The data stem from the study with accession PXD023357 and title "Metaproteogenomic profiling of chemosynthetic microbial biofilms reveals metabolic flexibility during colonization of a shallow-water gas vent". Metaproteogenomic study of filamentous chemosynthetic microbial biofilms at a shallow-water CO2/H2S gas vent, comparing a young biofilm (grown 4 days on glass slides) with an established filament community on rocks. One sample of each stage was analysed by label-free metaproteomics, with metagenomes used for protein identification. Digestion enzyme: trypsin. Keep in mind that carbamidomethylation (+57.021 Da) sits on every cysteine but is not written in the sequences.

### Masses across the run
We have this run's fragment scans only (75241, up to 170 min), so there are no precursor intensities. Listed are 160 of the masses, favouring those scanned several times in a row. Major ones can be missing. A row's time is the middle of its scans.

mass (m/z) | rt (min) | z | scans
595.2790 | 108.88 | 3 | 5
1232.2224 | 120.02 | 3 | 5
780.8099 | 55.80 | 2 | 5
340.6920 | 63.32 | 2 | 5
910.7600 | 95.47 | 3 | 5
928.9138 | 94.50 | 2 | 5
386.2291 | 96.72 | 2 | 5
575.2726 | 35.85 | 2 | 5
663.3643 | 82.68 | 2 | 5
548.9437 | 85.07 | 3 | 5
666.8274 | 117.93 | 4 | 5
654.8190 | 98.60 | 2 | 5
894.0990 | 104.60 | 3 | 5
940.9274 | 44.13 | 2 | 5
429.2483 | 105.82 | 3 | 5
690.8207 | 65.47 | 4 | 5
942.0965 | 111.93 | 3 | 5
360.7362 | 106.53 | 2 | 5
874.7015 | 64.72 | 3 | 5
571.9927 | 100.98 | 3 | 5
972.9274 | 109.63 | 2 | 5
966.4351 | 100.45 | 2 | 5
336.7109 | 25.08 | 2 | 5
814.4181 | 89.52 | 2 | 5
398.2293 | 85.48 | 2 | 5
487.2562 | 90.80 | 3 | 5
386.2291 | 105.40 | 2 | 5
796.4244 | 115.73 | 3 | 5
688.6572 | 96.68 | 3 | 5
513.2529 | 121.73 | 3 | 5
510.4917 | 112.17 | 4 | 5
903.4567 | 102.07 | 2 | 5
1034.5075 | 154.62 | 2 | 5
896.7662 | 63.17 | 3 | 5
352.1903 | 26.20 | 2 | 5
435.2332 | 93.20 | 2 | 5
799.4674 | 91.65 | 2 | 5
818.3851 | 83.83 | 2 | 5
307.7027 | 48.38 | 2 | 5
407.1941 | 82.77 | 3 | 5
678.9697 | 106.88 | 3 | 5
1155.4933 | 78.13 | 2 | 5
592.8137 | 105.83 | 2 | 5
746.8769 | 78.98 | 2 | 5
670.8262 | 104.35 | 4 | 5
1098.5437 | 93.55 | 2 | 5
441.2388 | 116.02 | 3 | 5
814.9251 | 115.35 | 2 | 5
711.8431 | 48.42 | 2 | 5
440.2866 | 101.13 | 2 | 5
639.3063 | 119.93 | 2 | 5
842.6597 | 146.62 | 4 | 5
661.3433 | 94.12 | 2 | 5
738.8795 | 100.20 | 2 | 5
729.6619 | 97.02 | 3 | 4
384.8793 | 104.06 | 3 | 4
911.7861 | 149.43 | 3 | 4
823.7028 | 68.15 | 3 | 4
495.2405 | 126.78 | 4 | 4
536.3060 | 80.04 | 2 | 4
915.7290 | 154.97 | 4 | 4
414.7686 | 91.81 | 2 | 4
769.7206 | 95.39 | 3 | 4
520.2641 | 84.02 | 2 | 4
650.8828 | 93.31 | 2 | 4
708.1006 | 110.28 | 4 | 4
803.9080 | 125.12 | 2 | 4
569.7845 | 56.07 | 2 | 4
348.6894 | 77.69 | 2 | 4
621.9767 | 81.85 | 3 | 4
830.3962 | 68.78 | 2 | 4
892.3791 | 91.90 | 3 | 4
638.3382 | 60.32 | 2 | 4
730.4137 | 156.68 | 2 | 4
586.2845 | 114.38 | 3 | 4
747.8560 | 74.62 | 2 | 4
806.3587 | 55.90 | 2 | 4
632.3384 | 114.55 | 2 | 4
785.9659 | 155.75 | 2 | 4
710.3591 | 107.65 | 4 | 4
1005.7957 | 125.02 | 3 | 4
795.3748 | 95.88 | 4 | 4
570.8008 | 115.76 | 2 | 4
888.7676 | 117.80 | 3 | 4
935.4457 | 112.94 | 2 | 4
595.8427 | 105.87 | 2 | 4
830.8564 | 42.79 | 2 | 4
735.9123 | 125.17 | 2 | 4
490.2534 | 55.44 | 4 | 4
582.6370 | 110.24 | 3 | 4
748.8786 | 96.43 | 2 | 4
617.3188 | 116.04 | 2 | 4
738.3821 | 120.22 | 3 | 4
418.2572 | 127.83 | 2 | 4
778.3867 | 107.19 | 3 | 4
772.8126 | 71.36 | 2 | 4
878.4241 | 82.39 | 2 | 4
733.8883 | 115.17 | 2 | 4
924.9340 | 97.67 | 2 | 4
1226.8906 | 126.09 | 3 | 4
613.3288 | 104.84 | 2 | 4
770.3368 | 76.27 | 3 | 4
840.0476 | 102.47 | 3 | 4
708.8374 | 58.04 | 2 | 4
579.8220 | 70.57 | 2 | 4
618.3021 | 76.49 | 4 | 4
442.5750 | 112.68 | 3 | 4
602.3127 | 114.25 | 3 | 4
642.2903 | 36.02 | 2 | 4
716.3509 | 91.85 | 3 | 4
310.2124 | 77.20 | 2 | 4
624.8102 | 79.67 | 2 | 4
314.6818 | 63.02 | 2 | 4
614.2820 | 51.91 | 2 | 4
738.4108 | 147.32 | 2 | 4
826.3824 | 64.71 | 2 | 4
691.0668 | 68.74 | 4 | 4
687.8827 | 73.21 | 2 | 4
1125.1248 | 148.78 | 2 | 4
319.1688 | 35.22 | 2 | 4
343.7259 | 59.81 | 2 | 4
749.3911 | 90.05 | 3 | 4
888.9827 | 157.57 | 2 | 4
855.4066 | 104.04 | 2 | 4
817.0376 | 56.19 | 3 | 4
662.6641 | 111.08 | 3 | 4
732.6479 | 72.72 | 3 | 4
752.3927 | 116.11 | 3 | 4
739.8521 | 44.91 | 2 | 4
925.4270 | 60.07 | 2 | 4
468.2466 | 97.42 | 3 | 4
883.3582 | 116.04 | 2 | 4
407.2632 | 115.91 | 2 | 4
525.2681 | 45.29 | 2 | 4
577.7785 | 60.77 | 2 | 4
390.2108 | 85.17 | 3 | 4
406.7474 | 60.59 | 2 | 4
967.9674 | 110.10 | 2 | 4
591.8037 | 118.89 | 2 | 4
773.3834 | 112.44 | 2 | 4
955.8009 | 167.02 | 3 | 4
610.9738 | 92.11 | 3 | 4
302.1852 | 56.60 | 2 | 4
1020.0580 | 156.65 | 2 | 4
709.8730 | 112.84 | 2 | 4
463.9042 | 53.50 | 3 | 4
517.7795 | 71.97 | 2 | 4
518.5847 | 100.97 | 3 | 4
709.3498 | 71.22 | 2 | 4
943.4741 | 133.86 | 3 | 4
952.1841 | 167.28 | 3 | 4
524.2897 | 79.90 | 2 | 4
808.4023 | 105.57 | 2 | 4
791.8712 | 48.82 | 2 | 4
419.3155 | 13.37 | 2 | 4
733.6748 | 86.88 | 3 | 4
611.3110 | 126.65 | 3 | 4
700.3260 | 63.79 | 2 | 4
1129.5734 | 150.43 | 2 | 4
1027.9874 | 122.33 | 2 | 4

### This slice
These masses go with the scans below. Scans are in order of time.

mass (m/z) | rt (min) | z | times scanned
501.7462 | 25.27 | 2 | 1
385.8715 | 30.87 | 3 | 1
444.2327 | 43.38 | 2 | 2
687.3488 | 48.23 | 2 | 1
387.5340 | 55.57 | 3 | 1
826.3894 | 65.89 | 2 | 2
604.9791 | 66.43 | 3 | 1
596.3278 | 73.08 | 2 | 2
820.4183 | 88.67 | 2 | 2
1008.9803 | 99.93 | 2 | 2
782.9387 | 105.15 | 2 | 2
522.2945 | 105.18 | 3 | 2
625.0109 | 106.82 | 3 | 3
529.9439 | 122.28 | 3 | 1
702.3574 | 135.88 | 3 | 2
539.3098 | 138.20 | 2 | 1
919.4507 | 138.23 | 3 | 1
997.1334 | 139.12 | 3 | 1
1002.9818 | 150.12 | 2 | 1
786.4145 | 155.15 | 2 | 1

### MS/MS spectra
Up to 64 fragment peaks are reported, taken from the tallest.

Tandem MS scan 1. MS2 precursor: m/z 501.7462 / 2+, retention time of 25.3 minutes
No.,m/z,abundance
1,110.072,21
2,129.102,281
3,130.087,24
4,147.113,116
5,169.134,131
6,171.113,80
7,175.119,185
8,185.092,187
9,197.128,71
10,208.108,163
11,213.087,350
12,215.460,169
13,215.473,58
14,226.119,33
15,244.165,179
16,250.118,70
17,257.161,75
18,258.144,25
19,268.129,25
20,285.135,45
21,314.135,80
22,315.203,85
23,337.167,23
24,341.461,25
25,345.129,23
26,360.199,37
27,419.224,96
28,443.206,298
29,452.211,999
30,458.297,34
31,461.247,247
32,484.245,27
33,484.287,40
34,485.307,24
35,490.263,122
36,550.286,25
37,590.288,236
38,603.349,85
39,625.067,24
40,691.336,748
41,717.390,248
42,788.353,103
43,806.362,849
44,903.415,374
Peak annotations: 169.134 -> a2 | 175.119 -> y1 | 185.092 -> internal PD-CO | 197.128 -> b2 | 213.087 -> internal PD | 314.135 -> internal PDT | 337.167 -> y6-H2O++ | 360.199 -> y3 | 443.206 -> y8-H2O++ | 452.211 -> y8++ | 461.247 -> y4 | 590.288 -> y5 | 691.336 -> y6 | 788.353 -> y7-H2O | 806.362 -> y7 | 903.415 -> y8
Top hit: VPDTETQGR - secure, 99%

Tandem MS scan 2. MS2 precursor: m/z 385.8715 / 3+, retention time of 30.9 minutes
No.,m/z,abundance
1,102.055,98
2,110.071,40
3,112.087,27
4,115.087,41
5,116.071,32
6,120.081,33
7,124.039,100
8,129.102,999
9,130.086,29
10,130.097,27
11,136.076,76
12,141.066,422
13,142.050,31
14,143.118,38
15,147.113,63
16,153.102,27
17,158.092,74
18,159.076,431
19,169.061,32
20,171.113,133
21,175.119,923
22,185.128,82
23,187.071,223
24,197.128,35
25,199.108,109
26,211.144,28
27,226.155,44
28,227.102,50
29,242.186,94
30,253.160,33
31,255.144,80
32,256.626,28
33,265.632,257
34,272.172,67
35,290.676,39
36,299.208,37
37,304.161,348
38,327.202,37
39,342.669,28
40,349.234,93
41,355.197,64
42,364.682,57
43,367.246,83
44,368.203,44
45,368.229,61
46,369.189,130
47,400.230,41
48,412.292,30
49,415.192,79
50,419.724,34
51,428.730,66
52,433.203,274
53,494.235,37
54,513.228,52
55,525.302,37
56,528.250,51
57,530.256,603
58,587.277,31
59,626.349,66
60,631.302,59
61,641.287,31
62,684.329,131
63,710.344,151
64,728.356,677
Peak annotations: 102.055 -> Imm-E | 112.087 -> Imm-R-NH3 | 158.092 -> y1-NH3 | 159.076 -> a2 | 169.061 -> b2-H2O | 171.113 -> internal PT-CO | 175.119 -> y1 | 187.071 -> b2 | 199.108 -> internal PT | 226.155 -> internal KP | 227.102 -> internal PE | 242.186 -> internal IK | 256.626 -> y4-H2O++ | 265.632 -> y4++ | 304.161 -> y2 | 327.202 -> internal KPT | 364.682 -> y6++ | 415.192 -> y3-H2O | 419.724 -> y7-H2O++ | 428.730 -> y7++ | 433.203 -> y3 | 513.228 -> y4-NH3 | 525.302 -> b5 | 530.256 -> y4 | 626.349 -> b6 | 631.302 -> y5 | 710.344 -> y6-H2O | 728.356 -> y6
Top hit: GEIKPTPEER - secure, 99%

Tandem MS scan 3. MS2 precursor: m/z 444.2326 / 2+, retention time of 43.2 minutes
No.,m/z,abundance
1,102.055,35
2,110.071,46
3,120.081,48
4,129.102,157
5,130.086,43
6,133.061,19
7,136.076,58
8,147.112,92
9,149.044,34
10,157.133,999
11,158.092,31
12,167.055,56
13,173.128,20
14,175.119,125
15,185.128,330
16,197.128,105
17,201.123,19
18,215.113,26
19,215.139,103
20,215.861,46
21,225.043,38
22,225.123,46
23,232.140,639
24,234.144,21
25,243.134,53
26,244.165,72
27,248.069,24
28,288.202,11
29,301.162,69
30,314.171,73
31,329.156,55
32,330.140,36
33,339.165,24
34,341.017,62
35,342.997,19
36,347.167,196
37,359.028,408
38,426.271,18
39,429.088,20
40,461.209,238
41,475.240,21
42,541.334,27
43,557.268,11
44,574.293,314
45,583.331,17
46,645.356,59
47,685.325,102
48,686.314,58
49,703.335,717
Peak annotations: 102.055 -> Imm-E | 157.133 -> a2 | 158.092 -> y1-NH3 | 175.119 -> y1 | 185.128 -> b2 | 215.113 -> y2-NH3 | 215.139 -> internal IE-CO | 225.123 -> internal IE-H2O | 232.140 -> y2 | 243.134 -> internal IE | 314.171 -> b3 | 329.156 -> y3-H2O | 330.140 -> y3-NH3 | 347.167 -> y3 | 461.209 -> y4 | 557.268 -> y5-NH3 | 574.293 -> y5 | 685.325 -> y6-H2O | 686.314 -> y6-NH3 | 703.335 -> y6
Top hit: AIELNN(deam)GR - secure, 99%

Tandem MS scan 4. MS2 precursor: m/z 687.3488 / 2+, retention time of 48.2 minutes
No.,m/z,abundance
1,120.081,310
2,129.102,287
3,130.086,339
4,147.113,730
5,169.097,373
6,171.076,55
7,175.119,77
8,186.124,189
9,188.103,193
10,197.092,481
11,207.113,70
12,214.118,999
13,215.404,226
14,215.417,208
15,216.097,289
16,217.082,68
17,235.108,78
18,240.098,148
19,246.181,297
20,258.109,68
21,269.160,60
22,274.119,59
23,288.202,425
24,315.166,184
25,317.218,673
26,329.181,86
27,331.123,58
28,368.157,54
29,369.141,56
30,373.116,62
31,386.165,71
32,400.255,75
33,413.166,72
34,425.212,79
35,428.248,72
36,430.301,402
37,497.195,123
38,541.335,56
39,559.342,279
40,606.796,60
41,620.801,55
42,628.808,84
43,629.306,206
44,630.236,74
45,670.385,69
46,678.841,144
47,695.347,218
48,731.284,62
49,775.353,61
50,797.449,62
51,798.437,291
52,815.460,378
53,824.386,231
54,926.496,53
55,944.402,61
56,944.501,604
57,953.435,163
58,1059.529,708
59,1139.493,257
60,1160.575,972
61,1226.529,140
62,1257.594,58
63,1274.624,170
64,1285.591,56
Peak annotations: 129.102 -> y1-H2O | 130.086 -> y1-NH3 | 147.113 -> y1 | 186.124 -> a2 | 188.103 -> internal NT-CO | 197.092 -> b2-NH3 | 214.118 -> b2 | 216.097 -> internal NT | 217.082 -> internal TD | 240.098 -> internal EQ-H2O | 246.181 -> y2 | 258.109 -> internal EQ | 315.166 -> b3 | 317.218 -> y3 | 331.123 -> internal NTD | 368.157 -> internal EQQ-H2O | 386.165 -> internal EQQ | 413.166 -> b4-NH3 | 430.301 -> y4 | 541.335 -> y5-H2O | 559.342 -> y5 | 628.808 -> y11-H2O++ | 629.306 -> y11-NH3++ | 678.841 -> prec-NH3++ | 797.449 -> y7-H2O | 798.437 -> y7-NH3 | 815.460 -> y7 | 926.496 -> y8-H2O | 944.402 -> b8 | 944.501 -> y8 | 1059.529 -> y9 | 1160.575 -> y10 | 1257.594 -> y11-NH3 | 1274.624 -> y11
Top hit: VNTDEQQEIAVK - secure, 99%

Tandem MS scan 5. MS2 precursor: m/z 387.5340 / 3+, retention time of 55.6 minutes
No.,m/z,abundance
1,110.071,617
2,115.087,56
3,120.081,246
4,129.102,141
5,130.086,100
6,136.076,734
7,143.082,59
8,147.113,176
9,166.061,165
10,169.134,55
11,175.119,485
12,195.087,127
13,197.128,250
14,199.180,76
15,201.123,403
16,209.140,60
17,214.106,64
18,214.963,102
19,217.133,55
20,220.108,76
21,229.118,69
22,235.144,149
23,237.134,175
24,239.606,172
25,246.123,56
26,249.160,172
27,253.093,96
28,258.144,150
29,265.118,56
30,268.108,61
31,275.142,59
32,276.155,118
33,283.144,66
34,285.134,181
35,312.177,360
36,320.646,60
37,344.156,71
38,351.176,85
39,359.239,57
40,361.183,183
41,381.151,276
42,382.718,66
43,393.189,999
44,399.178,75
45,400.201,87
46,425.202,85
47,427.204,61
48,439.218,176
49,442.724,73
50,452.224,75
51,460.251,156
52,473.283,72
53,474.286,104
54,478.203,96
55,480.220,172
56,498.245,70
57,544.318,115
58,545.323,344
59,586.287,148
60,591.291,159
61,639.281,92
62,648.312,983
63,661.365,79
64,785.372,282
Peak annotations: 110.071 -> Imm-H | 136.076 -> Imm-Y | 175.119 -> y1 | 195.087 -> internal HG | 209.140 -> internal VH-CO | 237.134 -> internal VH | 249.160 -> a2 | 344.156 -> y3-NH3 | 351.176 -> b6++ | 361.183 -> y3 | 393.189 -> y7++ | 442.724 -> y8++ | 460.251 -> y4 | 591.291 -> y5 | 648.312 -> y6 | 785.372 -> y7
Top hit: LYVHGMVGER - secure, 99%

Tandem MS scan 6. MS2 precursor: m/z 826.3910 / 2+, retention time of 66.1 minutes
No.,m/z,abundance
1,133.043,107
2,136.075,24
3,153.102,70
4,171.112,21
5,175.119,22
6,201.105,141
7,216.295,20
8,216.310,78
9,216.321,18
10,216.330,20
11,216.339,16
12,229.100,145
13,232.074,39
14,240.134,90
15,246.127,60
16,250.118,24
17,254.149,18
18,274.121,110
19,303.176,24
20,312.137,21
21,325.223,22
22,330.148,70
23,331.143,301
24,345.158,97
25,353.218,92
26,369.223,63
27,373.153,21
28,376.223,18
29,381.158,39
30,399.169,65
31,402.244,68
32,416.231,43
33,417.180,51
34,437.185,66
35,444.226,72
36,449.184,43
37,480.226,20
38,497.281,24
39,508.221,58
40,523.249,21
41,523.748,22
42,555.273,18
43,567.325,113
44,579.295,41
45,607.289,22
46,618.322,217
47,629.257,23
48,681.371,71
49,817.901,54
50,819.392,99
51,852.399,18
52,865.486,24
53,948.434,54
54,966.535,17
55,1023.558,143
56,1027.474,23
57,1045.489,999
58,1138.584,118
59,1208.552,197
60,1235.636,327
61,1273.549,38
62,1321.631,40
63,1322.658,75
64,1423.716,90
Peak annotations: none made
Top hit: unknown

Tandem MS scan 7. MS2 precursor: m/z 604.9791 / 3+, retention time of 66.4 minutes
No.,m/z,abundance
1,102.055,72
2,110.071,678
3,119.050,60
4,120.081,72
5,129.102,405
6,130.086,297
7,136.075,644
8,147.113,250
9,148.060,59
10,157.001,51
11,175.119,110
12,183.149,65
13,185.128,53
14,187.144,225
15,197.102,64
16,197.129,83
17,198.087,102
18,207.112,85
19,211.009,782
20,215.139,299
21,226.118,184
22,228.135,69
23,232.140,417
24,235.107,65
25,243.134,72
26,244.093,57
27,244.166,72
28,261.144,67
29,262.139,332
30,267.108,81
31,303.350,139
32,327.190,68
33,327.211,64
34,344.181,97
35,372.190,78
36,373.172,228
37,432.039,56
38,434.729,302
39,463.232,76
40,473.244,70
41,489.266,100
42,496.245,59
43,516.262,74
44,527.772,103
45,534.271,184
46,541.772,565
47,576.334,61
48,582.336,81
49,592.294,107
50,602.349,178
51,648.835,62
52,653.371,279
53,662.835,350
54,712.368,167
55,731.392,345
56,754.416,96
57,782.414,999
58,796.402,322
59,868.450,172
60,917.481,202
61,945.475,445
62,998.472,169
Peak annotations: 102.055 -> Imm-E | 110.071 -> Imm-H | 129.102 -> y1-H2O | 130.086 -> y1-NH3 | 136.075 -> Imm-Y | 147.113 -> y1 | 197.102 -> b2-NH3 | 215.139 -> internal EI-CO | 228.135 -> internal VQ | 243.134 -> internal EI | 244.093 -> internal QD | 262.139 -> y2 | 267.108 -> internal HE | 327.190 -> b7++ | 327.211 -> b3 | 372.190 -> y3-H2O | 373.172 -> y3-NH3 | 434.729 -> y7++ | 473.244 -> b9++ | 489.266 -> y4 | 496.245 -> y13+++ | 516.262 -> y8++ | 541.772 -> b10++ | 582.336 -> b6 | 602.349 -> y5 | 653.371 -> b7 | 662.835 -> b12++ | 712.368 -> b13++ | 731.392 -> y6 | 754.416 -> a8 | 782.414 -> b8 | 868.450 -> y7 | 917.481 -> a9 | 945.475 -> b9
Top hit: GRLPSAAEYHEIVQDK - secure, 99%

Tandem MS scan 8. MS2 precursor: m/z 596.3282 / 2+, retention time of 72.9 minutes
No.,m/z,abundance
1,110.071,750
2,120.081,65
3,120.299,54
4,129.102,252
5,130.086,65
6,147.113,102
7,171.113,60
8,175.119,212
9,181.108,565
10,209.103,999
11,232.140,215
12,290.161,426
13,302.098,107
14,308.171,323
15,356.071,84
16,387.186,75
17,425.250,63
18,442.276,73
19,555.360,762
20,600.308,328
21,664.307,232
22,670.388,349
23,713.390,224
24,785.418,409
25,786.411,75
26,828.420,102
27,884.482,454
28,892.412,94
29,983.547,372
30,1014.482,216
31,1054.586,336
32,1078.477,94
Peak annotations: 110.071 -> Imm-H | 171.113 -> internal AV | 175.119 -> y1 | 181.108 -> a2 | 209.103 -> b2 | 232.140 -> y2 | 290.161 -> b3-H2O | 308.171 -> b3 | 425.250 -> y4-NH3 | 442.276 -> y4 | 555.360 -> y5 | 670.388 -> y6 | 785.418 -> y7 | 884.482 -> y8 | 983.547 -> y9 | 1054.586 -> y10
Top hit: HAVVN(deam)DLPLGR - secure, 99%

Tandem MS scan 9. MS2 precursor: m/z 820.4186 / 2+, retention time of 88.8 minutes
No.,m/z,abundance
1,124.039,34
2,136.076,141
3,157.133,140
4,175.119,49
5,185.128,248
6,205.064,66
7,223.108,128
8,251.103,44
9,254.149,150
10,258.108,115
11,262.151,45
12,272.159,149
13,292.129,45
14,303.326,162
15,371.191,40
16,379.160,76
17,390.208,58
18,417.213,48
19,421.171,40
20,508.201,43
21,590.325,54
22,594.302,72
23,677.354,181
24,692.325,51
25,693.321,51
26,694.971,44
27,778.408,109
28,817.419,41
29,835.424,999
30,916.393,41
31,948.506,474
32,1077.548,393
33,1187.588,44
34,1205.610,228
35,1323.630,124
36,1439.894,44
Peak annotations: 136.076 -> Imm-Y | 157.133 -> a2 | 175.119 -> y1 | 185.128 -> b2 | 223.108 -> internal SY-CO | 251.103 -> internal SY | 254.149 -> b3-H2O | 258.108 -> internal QE | 262.151 -> y2 | 272.159 -> b3 | 292.129 -> internal YQ | 371.191 -> internal QEI | 379.160 -> internal SYQ | 390.208 -> y3 | 417.213 -> b4-H2O | 421.171 -> internal YQE | 508.201 -> internal SYQE | 590.325 -> y5 | 594.302 -> y11-H2O++ | 677.354 -> y6 | 692.325 -> b6 | 778.408 -> y7 | 817.419 -> y8-H2O | 835.424 -> y8 | 948.506 -> y9 | 1077.548 -> y10 | 1187.588 -> y11-H2O | 1205.610 -> y11
Top hit: AISYQEIGTSTVQSR - secure, 99%

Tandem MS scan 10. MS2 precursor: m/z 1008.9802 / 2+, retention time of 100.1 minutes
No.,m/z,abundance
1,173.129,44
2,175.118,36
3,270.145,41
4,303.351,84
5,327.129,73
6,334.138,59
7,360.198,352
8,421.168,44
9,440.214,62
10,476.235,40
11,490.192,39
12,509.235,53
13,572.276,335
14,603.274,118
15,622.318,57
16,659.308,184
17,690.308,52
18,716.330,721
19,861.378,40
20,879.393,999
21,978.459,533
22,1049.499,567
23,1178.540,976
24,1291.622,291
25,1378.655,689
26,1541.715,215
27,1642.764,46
Peak annotations: none made
Top hit: no peptide assigned

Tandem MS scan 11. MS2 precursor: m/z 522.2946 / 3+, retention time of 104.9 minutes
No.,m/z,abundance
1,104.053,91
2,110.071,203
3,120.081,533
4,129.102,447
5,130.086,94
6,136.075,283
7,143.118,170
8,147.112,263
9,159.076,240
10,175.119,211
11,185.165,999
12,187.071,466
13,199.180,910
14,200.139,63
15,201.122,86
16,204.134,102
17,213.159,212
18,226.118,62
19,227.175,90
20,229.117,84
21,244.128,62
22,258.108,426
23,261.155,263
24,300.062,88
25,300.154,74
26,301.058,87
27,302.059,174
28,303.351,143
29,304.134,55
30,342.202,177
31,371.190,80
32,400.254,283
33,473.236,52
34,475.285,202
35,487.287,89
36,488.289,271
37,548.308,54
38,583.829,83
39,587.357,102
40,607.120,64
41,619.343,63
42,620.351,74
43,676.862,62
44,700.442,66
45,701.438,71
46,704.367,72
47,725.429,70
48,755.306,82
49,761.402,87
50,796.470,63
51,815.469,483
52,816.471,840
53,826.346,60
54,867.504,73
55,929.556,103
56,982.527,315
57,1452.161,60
Peak annotations: 110.071 -> Imm-H | 129.102 -> y1-H2O | 130.086 -> y1-NH3 | 147.112 -> y1 | 185.165 -> a2 | 213.159 -> b2 | 244.128 -> y2-NH3 | 258.108 -> internal DAA | 261.155 -> y2 | 300.154 -> internal LGE | 371.190 -> internal DAAL | 475.285 -> y4 | 548.308 -> y10++ | 583.829 -> y11++ | 619.343 -> y12++ | 676.862 -> y13++ | 725.429 -> y6 | 796.470 -> y7 | 982.527 -> y9
Top hit: LVDAALGEAHITINK - secure, 99%

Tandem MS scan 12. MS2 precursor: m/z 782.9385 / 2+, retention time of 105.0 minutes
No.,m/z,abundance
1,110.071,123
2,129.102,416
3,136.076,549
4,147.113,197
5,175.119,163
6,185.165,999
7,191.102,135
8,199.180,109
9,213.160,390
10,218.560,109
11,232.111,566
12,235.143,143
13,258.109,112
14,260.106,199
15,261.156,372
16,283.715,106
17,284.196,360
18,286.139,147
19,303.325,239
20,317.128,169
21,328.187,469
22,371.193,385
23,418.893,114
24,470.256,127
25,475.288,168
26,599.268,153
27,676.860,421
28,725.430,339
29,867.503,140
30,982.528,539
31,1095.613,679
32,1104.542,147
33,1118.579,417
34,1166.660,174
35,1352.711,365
Same neutral mass as scan 11, at another charge and at about the same time. The peaks in common include that scan's b2, y1, y2, y4, y6, y9 and y13++.
Peak annotations: 110.071 -> Imm-H | 129.102 -> y1-H2O | 147.113 -> y1 | 185.165 -> a2 | 213.160 -> b2 | 258.109 -> internal DAA | 261.156 -> y2 | 286.139 -> internal VDA | 328.187 -> b3 | 371.193 -> internal DAAL | 470.256 -> b5 | 475.288 -> y4 | 676.860 -> y13++ | 725.430 -> y6 | 982.528 -> y9 | 1095.613 -> y10 | 1166.660 -> y11 | 1352.711 -> y13
Top hit: LVDAALGEAHITINK - secure, 99%

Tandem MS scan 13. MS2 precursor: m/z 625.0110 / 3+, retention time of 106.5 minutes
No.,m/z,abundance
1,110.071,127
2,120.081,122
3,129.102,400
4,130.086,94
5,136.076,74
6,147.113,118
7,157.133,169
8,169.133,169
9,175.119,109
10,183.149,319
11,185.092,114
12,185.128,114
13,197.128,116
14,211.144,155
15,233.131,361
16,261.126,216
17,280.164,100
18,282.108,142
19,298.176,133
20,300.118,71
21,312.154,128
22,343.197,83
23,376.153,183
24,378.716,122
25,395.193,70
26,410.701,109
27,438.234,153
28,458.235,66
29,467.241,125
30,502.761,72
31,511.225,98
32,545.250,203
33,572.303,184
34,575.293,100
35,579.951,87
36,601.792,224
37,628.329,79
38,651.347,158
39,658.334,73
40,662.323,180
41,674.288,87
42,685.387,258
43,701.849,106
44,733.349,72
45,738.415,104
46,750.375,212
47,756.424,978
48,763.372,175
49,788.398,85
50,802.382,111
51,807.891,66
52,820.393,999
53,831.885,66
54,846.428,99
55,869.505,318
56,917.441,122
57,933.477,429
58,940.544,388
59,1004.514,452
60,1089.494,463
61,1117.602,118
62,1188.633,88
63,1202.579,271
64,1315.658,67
Peak annotations: 110.071 -> Imm-H | 129.102 -> y1-H2O | 130.086 -> y1-NH3 | 136.076 -> Imm-Y | 147.113 -> y1 | 157.133 -> internal AL-CO | 185.128 -> internal AL | 343.197 -> b7++ | 378.716 -> b8++ | 410.701 -> y8++ | 438.234 -> y4 | 458.235 -> y9-H2O++ | 467.241 -> y9++ | 502.761 -> y10++ | 572.303 -> b6 | 575.293 -> y5 | 662.323 -> y6 | 685.387 -> b7 | 738.415 -> b8-H2O | 756.424 -> b8 | 763.372 -> y7 | 802.382 -> y8-H2O | 820.393 -> y8 | 869.505 -> b9 | 933.477 -> y9 | 940.544 -> b10 | 1004.514 -> y10 | 1117.602 -> y11 | 1188.633 -> y12
Top hit: KTGVDALAIAIGTSHGAYK - secure, 99%

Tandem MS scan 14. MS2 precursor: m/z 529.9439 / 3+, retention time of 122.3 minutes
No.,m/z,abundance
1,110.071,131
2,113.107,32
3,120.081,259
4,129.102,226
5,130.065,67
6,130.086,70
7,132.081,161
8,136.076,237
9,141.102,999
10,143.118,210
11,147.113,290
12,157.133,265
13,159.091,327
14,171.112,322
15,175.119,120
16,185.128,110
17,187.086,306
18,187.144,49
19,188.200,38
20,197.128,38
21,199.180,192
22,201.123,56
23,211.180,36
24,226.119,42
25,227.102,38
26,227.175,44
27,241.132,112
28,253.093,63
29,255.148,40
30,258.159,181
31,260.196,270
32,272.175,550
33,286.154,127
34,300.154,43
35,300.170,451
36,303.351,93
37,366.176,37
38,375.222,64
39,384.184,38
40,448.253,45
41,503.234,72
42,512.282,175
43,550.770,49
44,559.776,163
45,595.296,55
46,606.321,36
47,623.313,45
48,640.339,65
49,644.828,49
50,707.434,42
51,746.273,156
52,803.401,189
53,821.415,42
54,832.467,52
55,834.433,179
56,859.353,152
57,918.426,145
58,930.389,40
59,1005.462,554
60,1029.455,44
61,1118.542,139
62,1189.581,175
Peak annotations: 110.071 -> Imm-H | 129.102 -> y1-H2O | 130.086 -> y1-NH3 | 136.076 -> Imm-Y | 143.118 -> internal VA-CO | 147.113 -> y1 | 157.133 -> internal AL-CO | 159.091 -> Imm-W | 171.112 -> internal VA | 185.128 -> internal AL | 201.123 -> internal LS | 253.093 -> internal HD | 258.159 -> internal WV-CO | 260.196 -> y2 | 272.175 -> a2 | 286.154 -> internal WV | 300.170 -> b2 | 366.176 -> internal HDL | 375.222 -> y3 | 503.234 -> y8++ | 512.282 -> y4 | 550.770 -> y9-H2O++ | 559.776 -> y9++ | 595.296 -> y10++ | 623.313 -> y5-NH3 | 640.339 -> y5 | 644.828 -> y11++ | 803.401 -> y6 | 918.426 -> y7 | 1005.462 -> y8 | 1118.542 -> y9 | 1189.581 -> y10
Top hit: LWVALSDYQHDLK - secure, 99%

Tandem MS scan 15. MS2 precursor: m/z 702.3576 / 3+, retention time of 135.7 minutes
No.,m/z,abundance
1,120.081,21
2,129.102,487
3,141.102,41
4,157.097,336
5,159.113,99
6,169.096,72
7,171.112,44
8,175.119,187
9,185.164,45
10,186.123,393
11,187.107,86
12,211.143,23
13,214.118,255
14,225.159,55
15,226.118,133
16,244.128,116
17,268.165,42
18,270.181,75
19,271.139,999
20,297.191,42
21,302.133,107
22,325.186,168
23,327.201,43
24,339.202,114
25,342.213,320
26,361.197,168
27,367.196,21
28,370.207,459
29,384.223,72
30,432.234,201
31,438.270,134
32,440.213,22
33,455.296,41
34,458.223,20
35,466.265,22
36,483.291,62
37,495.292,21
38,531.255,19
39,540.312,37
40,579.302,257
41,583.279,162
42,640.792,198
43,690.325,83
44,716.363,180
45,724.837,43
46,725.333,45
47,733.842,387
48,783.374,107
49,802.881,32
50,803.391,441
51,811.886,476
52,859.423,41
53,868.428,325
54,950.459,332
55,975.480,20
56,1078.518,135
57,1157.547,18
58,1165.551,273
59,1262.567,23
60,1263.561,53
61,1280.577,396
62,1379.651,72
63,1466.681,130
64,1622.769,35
Peak annotations: 120.081 -> Imm-F | 129.102 -> a2 | 157.097 -> b2 | 159.113 -> internal VS-CO | 169.096 -> internal VS-H2O | 171.112 -> internal IG | 175.119 -> y1 | 186.123 -> internal VN-CO | 187.107 -> internal VS | 214.118 -> internal VN | 226.118 -> internal GVS-H2O | 244.128 -> internal GVS | 270.181 -> internal VIG | 271.139 -> b3 | 302.133 -> internal SVD | 327.201 -> internal NVI | 342.213 -> a4 | 361.197 -> y2 | 370.207 -> b4 | 384.223 -> internal NVIG | 432.234 -> y3 | 455.296 -> a5 | 466.265 -> b5-NH3 | 483.291 -> b5 | 531.255 -> y8-NH3++ | 540.312 -> b6 | 579.302 -> y4 | 583.279 -> y9++ | 640.792 -> y10++ | 690.325 -> y11++ | 716.363 -> y5 | 724.837 -> y12-H2O++ | 725.333 -> y12-NH3++ | 733.842 -> y12++ | 783.374 -> y13++ | 802.881 -> y14-H2O++ | 803.391 -> y6 | 811.886 -> y14++ | 859.423 -> y15-H2O++ | 868.428 -> y15++ | 950.459 -> y7 | 1078.518 -> y8 | 1165.551 -> y9 | 1262.567 -> y10-H2O | 1263.561 -> y10-NH3 | 1280.577 -> y10 | 1379.651 -> y11 | 1466.681 -> y12 | 1622.769 -> y14
Top hit: GVNVIGVSVDSQFSHFAWR - secure, 99%

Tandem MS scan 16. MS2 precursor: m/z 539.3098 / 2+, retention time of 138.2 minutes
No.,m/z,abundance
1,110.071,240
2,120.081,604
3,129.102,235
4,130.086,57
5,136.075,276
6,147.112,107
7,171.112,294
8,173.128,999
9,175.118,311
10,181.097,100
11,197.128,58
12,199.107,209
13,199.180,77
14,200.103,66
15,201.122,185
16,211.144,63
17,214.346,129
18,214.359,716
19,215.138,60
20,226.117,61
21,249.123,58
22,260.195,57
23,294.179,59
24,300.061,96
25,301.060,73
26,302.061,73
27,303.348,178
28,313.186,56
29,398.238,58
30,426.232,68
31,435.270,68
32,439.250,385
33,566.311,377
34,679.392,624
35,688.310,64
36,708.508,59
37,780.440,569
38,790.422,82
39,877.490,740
Peak annotations: 120.081 -> Imm-F | 171.112 -> internal PT-CO | 173.128 -> a2 | 175.118 -> y1 | 181.097 -> internal PT-H2O | 197.128 -> internal TL-H2O | 199.107 -> internal PT | 201.122 -> b2 | 211.144 -> internal IP | 215.138 -> internal TL | 435.270 -> y3 | 439.250 -> y7++ | 566.311 -> y4 | 679.392 -> y5 | 780.440 -> y6 | 877.490 -> y7
Top hit: SIPTLMIFR - probable, 95%

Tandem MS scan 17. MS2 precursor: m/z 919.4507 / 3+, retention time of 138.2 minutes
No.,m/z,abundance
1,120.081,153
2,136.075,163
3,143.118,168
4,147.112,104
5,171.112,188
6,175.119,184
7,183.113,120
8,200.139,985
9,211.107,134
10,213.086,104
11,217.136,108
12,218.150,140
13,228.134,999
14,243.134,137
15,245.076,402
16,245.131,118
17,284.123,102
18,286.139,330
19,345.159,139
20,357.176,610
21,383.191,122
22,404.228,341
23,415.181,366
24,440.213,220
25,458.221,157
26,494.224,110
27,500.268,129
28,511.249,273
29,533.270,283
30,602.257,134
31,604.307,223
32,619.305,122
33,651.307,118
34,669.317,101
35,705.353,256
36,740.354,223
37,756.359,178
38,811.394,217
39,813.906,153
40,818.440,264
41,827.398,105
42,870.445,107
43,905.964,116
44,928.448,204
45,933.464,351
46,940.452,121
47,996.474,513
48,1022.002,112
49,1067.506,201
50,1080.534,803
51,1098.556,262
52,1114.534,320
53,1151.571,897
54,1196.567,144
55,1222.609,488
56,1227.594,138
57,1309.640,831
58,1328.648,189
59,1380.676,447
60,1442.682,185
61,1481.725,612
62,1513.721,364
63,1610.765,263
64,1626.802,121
Peak annotations: 143.118 -> a2 | 171.112 -> b2 | 175.119 -> y1 | 286.139 -> b3 | 345.159 -> internal CAL | 415.181 -> b4 | 619.305 -> y5 | 756.359 -> y6 | 813.906 -> y15++ | 827.398 -> y7 | 870.445 -> y16++ | 905.964 -> y17++ | 928.448 -> y8 | 1080.534 -> y10-H2O | 1098.556 -> y10 | 1114.534 -> y21++ | 1227.594 -> y11 | 1328.648 -> y12 | 1442.682 -> y13 | 1513.721 -> y14 | 1626.802 -> y15
Top hit: GLN(deam)EIGEACALIANTEGLTAHEESVR via the M+1 peak - probable, 90%

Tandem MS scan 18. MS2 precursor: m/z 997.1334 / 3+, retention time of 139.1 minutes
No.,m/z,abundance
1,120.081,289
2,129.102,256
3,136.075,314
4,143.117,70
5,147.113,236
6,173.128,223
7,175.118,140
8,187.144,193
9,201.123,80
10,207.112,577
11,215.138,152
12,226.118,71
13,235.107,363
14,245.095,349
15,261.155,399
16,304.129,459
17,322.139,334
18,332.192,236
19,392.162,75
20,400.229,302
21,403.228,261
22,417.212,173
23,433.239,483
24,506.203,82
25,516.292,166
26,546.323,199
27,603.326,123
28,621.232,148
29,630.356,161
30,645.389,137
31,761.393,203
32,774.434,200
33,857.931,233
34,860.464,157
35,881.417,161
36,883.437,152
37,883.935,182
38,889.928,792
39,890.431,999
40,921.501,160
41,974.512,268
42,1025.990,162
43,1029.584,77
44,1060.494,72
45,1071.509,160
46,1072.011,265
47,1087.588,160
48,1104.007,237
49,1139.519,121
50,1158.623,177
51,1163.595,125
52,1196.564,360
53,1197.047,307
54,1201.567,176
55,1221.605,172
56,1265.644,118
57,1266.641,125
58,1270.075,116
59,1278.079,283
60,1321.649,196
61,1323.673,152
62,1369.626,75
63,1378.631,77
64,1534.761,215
Peak annotations: none made
Top hit: unidentified

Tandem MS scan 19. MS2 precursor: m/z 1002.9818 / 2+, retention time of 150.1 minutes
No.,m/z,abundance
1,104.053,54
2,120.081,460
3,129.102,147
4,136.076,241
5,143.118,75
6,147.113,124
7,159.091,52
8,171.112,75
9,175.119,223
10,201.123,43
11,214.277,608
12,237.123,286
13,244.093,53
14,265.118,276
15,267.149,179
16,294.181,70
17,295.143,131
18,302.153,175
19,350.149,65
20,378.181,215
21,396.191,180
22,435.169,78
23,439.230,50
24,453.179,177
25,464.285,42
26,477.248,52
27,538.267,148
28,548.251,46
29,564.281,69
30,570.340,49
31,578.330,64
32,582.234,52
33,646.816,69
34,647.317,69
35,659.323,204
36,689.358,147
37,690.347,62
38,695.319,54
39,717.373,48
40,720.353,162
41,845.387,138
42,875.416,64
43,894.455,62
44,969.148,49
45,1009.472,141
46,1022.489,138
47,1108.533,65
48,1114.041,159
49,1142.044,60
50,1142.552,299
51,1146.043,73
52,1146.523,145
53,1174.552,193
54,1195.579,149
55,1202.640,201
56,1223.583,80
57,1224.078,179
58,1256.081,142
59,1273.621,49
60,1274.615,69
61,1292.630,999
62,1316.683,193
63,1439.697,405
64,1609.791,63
Peak annotations: 104.053 -> Imm-M | 120.081 -> Imm-F | 129.102 -> y1-H2O | 136.076 -> Imm-Y | 143.118 -> internal GI-CO | 147.113 -> y1 | 171.112 -> internal GI | 237.123 -> a2 | 265.118 -> b2 | 294.181 -> y2 | 302.153 -> internal MGI | 435.169 -> b4-H2O | 453.179 -> b4 | 464.285 -> y4 | 548.251 -> b5-H2O | 578.330 -> y5 | 646.816 -> y12++ | 647.317 -> y12++ isotope | 695.319 -> b6-H2O | 720.353 -> y13++ | 894.455 -> y8 | 1009.472 -> y9 | 1108.533 -> y10 | 1195.579 -> y11 | 1274.615 -> y12-H2O | 1292.630 -> y12 | 1439.697 -> y13 | 1609.791 -> y15
Top hit: TYMGIFPSVDNAMNAVFK - secure, 99%

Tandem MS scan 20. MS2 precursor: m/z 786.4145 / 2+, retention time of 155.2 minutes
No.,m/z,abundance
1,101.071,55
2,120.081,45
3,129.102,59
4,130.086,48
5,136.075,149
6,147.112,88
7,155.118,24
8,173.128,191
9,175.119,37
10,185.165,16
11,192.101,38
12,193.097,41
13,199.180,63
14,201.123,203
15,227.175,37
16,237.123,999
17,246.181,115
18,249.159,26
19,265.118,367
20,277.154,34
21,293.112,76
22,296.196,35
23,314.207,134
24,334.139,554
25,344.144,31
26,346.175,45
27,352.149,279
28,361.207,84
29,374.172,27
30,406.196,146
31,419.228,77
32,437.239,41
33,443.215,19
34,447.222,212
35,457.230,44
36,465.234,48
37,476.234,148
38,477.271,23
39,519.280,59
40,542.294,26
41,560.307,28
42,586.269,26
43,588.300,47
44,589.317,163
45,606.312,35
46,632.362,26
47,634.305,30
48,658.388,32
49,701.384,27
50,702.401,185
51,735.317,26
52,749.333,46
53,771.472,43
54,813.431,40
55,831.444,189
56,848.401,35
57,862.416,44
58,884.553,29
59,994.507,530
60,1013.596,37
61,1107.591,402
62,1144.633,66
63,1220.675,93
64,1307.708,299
Peak annotations: 129.102 -> y1-H2O | 130.086 -> y1-NH3 | 136.075 -> Imm-Y | 147.112 -> y1 | 199.180 -> internal II-CO | 227.175 -> internal II | 237.123 -> a2 | 246.181 -> y2 | 249.159 -> internal IY-CO | 265.118 -> b2 | 277.154 -> internal IY | 293.112 -> internal YE | 334.139 -> b3-H2O | 344.144 -> internal LDD | 352.149 -> b3 | 361.207 -> y3 | 406.196 -> internal IYE | 437.239 -> a4 | 443.215 -> internal LDDV | 447.222 -> b4-H2O | 457.230 -> internal LLDD | 465.234 -> b4 | 476.234 -> y4 | 477.271 -> internal YSII | 519.280 -> internal IIYE | 560.307 -> b5-H2O | 589.317 -> y5 | 702.401 -> y6 | 813.431 -> y7-H2O | 831.444 -> y7 | 994.507 -> y8 | 1107.591 -> y9 | 1220.675 -> y10 | 1307.708 -> y11
Top hit: TYSIIYELLDDVK - secure, 99%
Likely also present: TVIIMELINNVALK, 2+, precursor 785.97. Ions: 201.123 -> b2 | 314.207 -> b3 | 658.388 -> y6 | 771.472 -> y7 | 884.553 -> y8 | 1013.596 -> y9 | 1144.633 -> y10

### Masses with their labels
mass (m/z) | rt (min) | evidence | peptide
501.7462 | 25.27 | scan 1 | VPDTETQGR
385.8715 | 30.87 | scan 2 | GEIKPTPEER
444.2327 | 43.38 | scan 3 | AIELNN(deam)GR
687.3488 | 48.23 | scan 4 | VNTDEQQEIAVK
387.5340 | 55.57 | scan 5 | LYVHGMVGER
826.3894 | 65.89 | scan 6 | not assigned
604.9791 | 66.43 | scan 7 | GRLPSAAEYHEIVQDK
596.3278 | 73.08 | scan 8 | HAVVN(deam)DLPLGR
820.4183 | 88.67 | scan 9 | AISYQEIGTSTVQSR
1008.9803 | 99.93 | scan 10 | not assigned
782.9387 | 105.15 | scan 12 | LVDAALGEAHITINK
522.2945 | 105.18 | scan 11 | LVDAALGEAHITINK
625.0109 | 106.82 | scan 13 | KTGVDALAIAIGTSHGAYK
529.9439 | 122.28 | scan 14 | LWVALSDYQHDLK
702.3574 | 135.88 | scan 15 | GVNVIGVSVDSQFSHFAWR
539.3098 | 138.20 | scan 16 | SIPTLMIFR
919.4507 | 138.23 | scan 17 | GLN(deam)EIGEACALIANTEGLTAHEESVR via the M+1 peak
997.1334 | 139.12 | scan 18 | not assigned
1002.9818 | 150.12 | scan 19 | TYMGIFPSVDNAMNAVFK
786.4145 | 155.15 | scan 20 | TYSIIYELLDDVK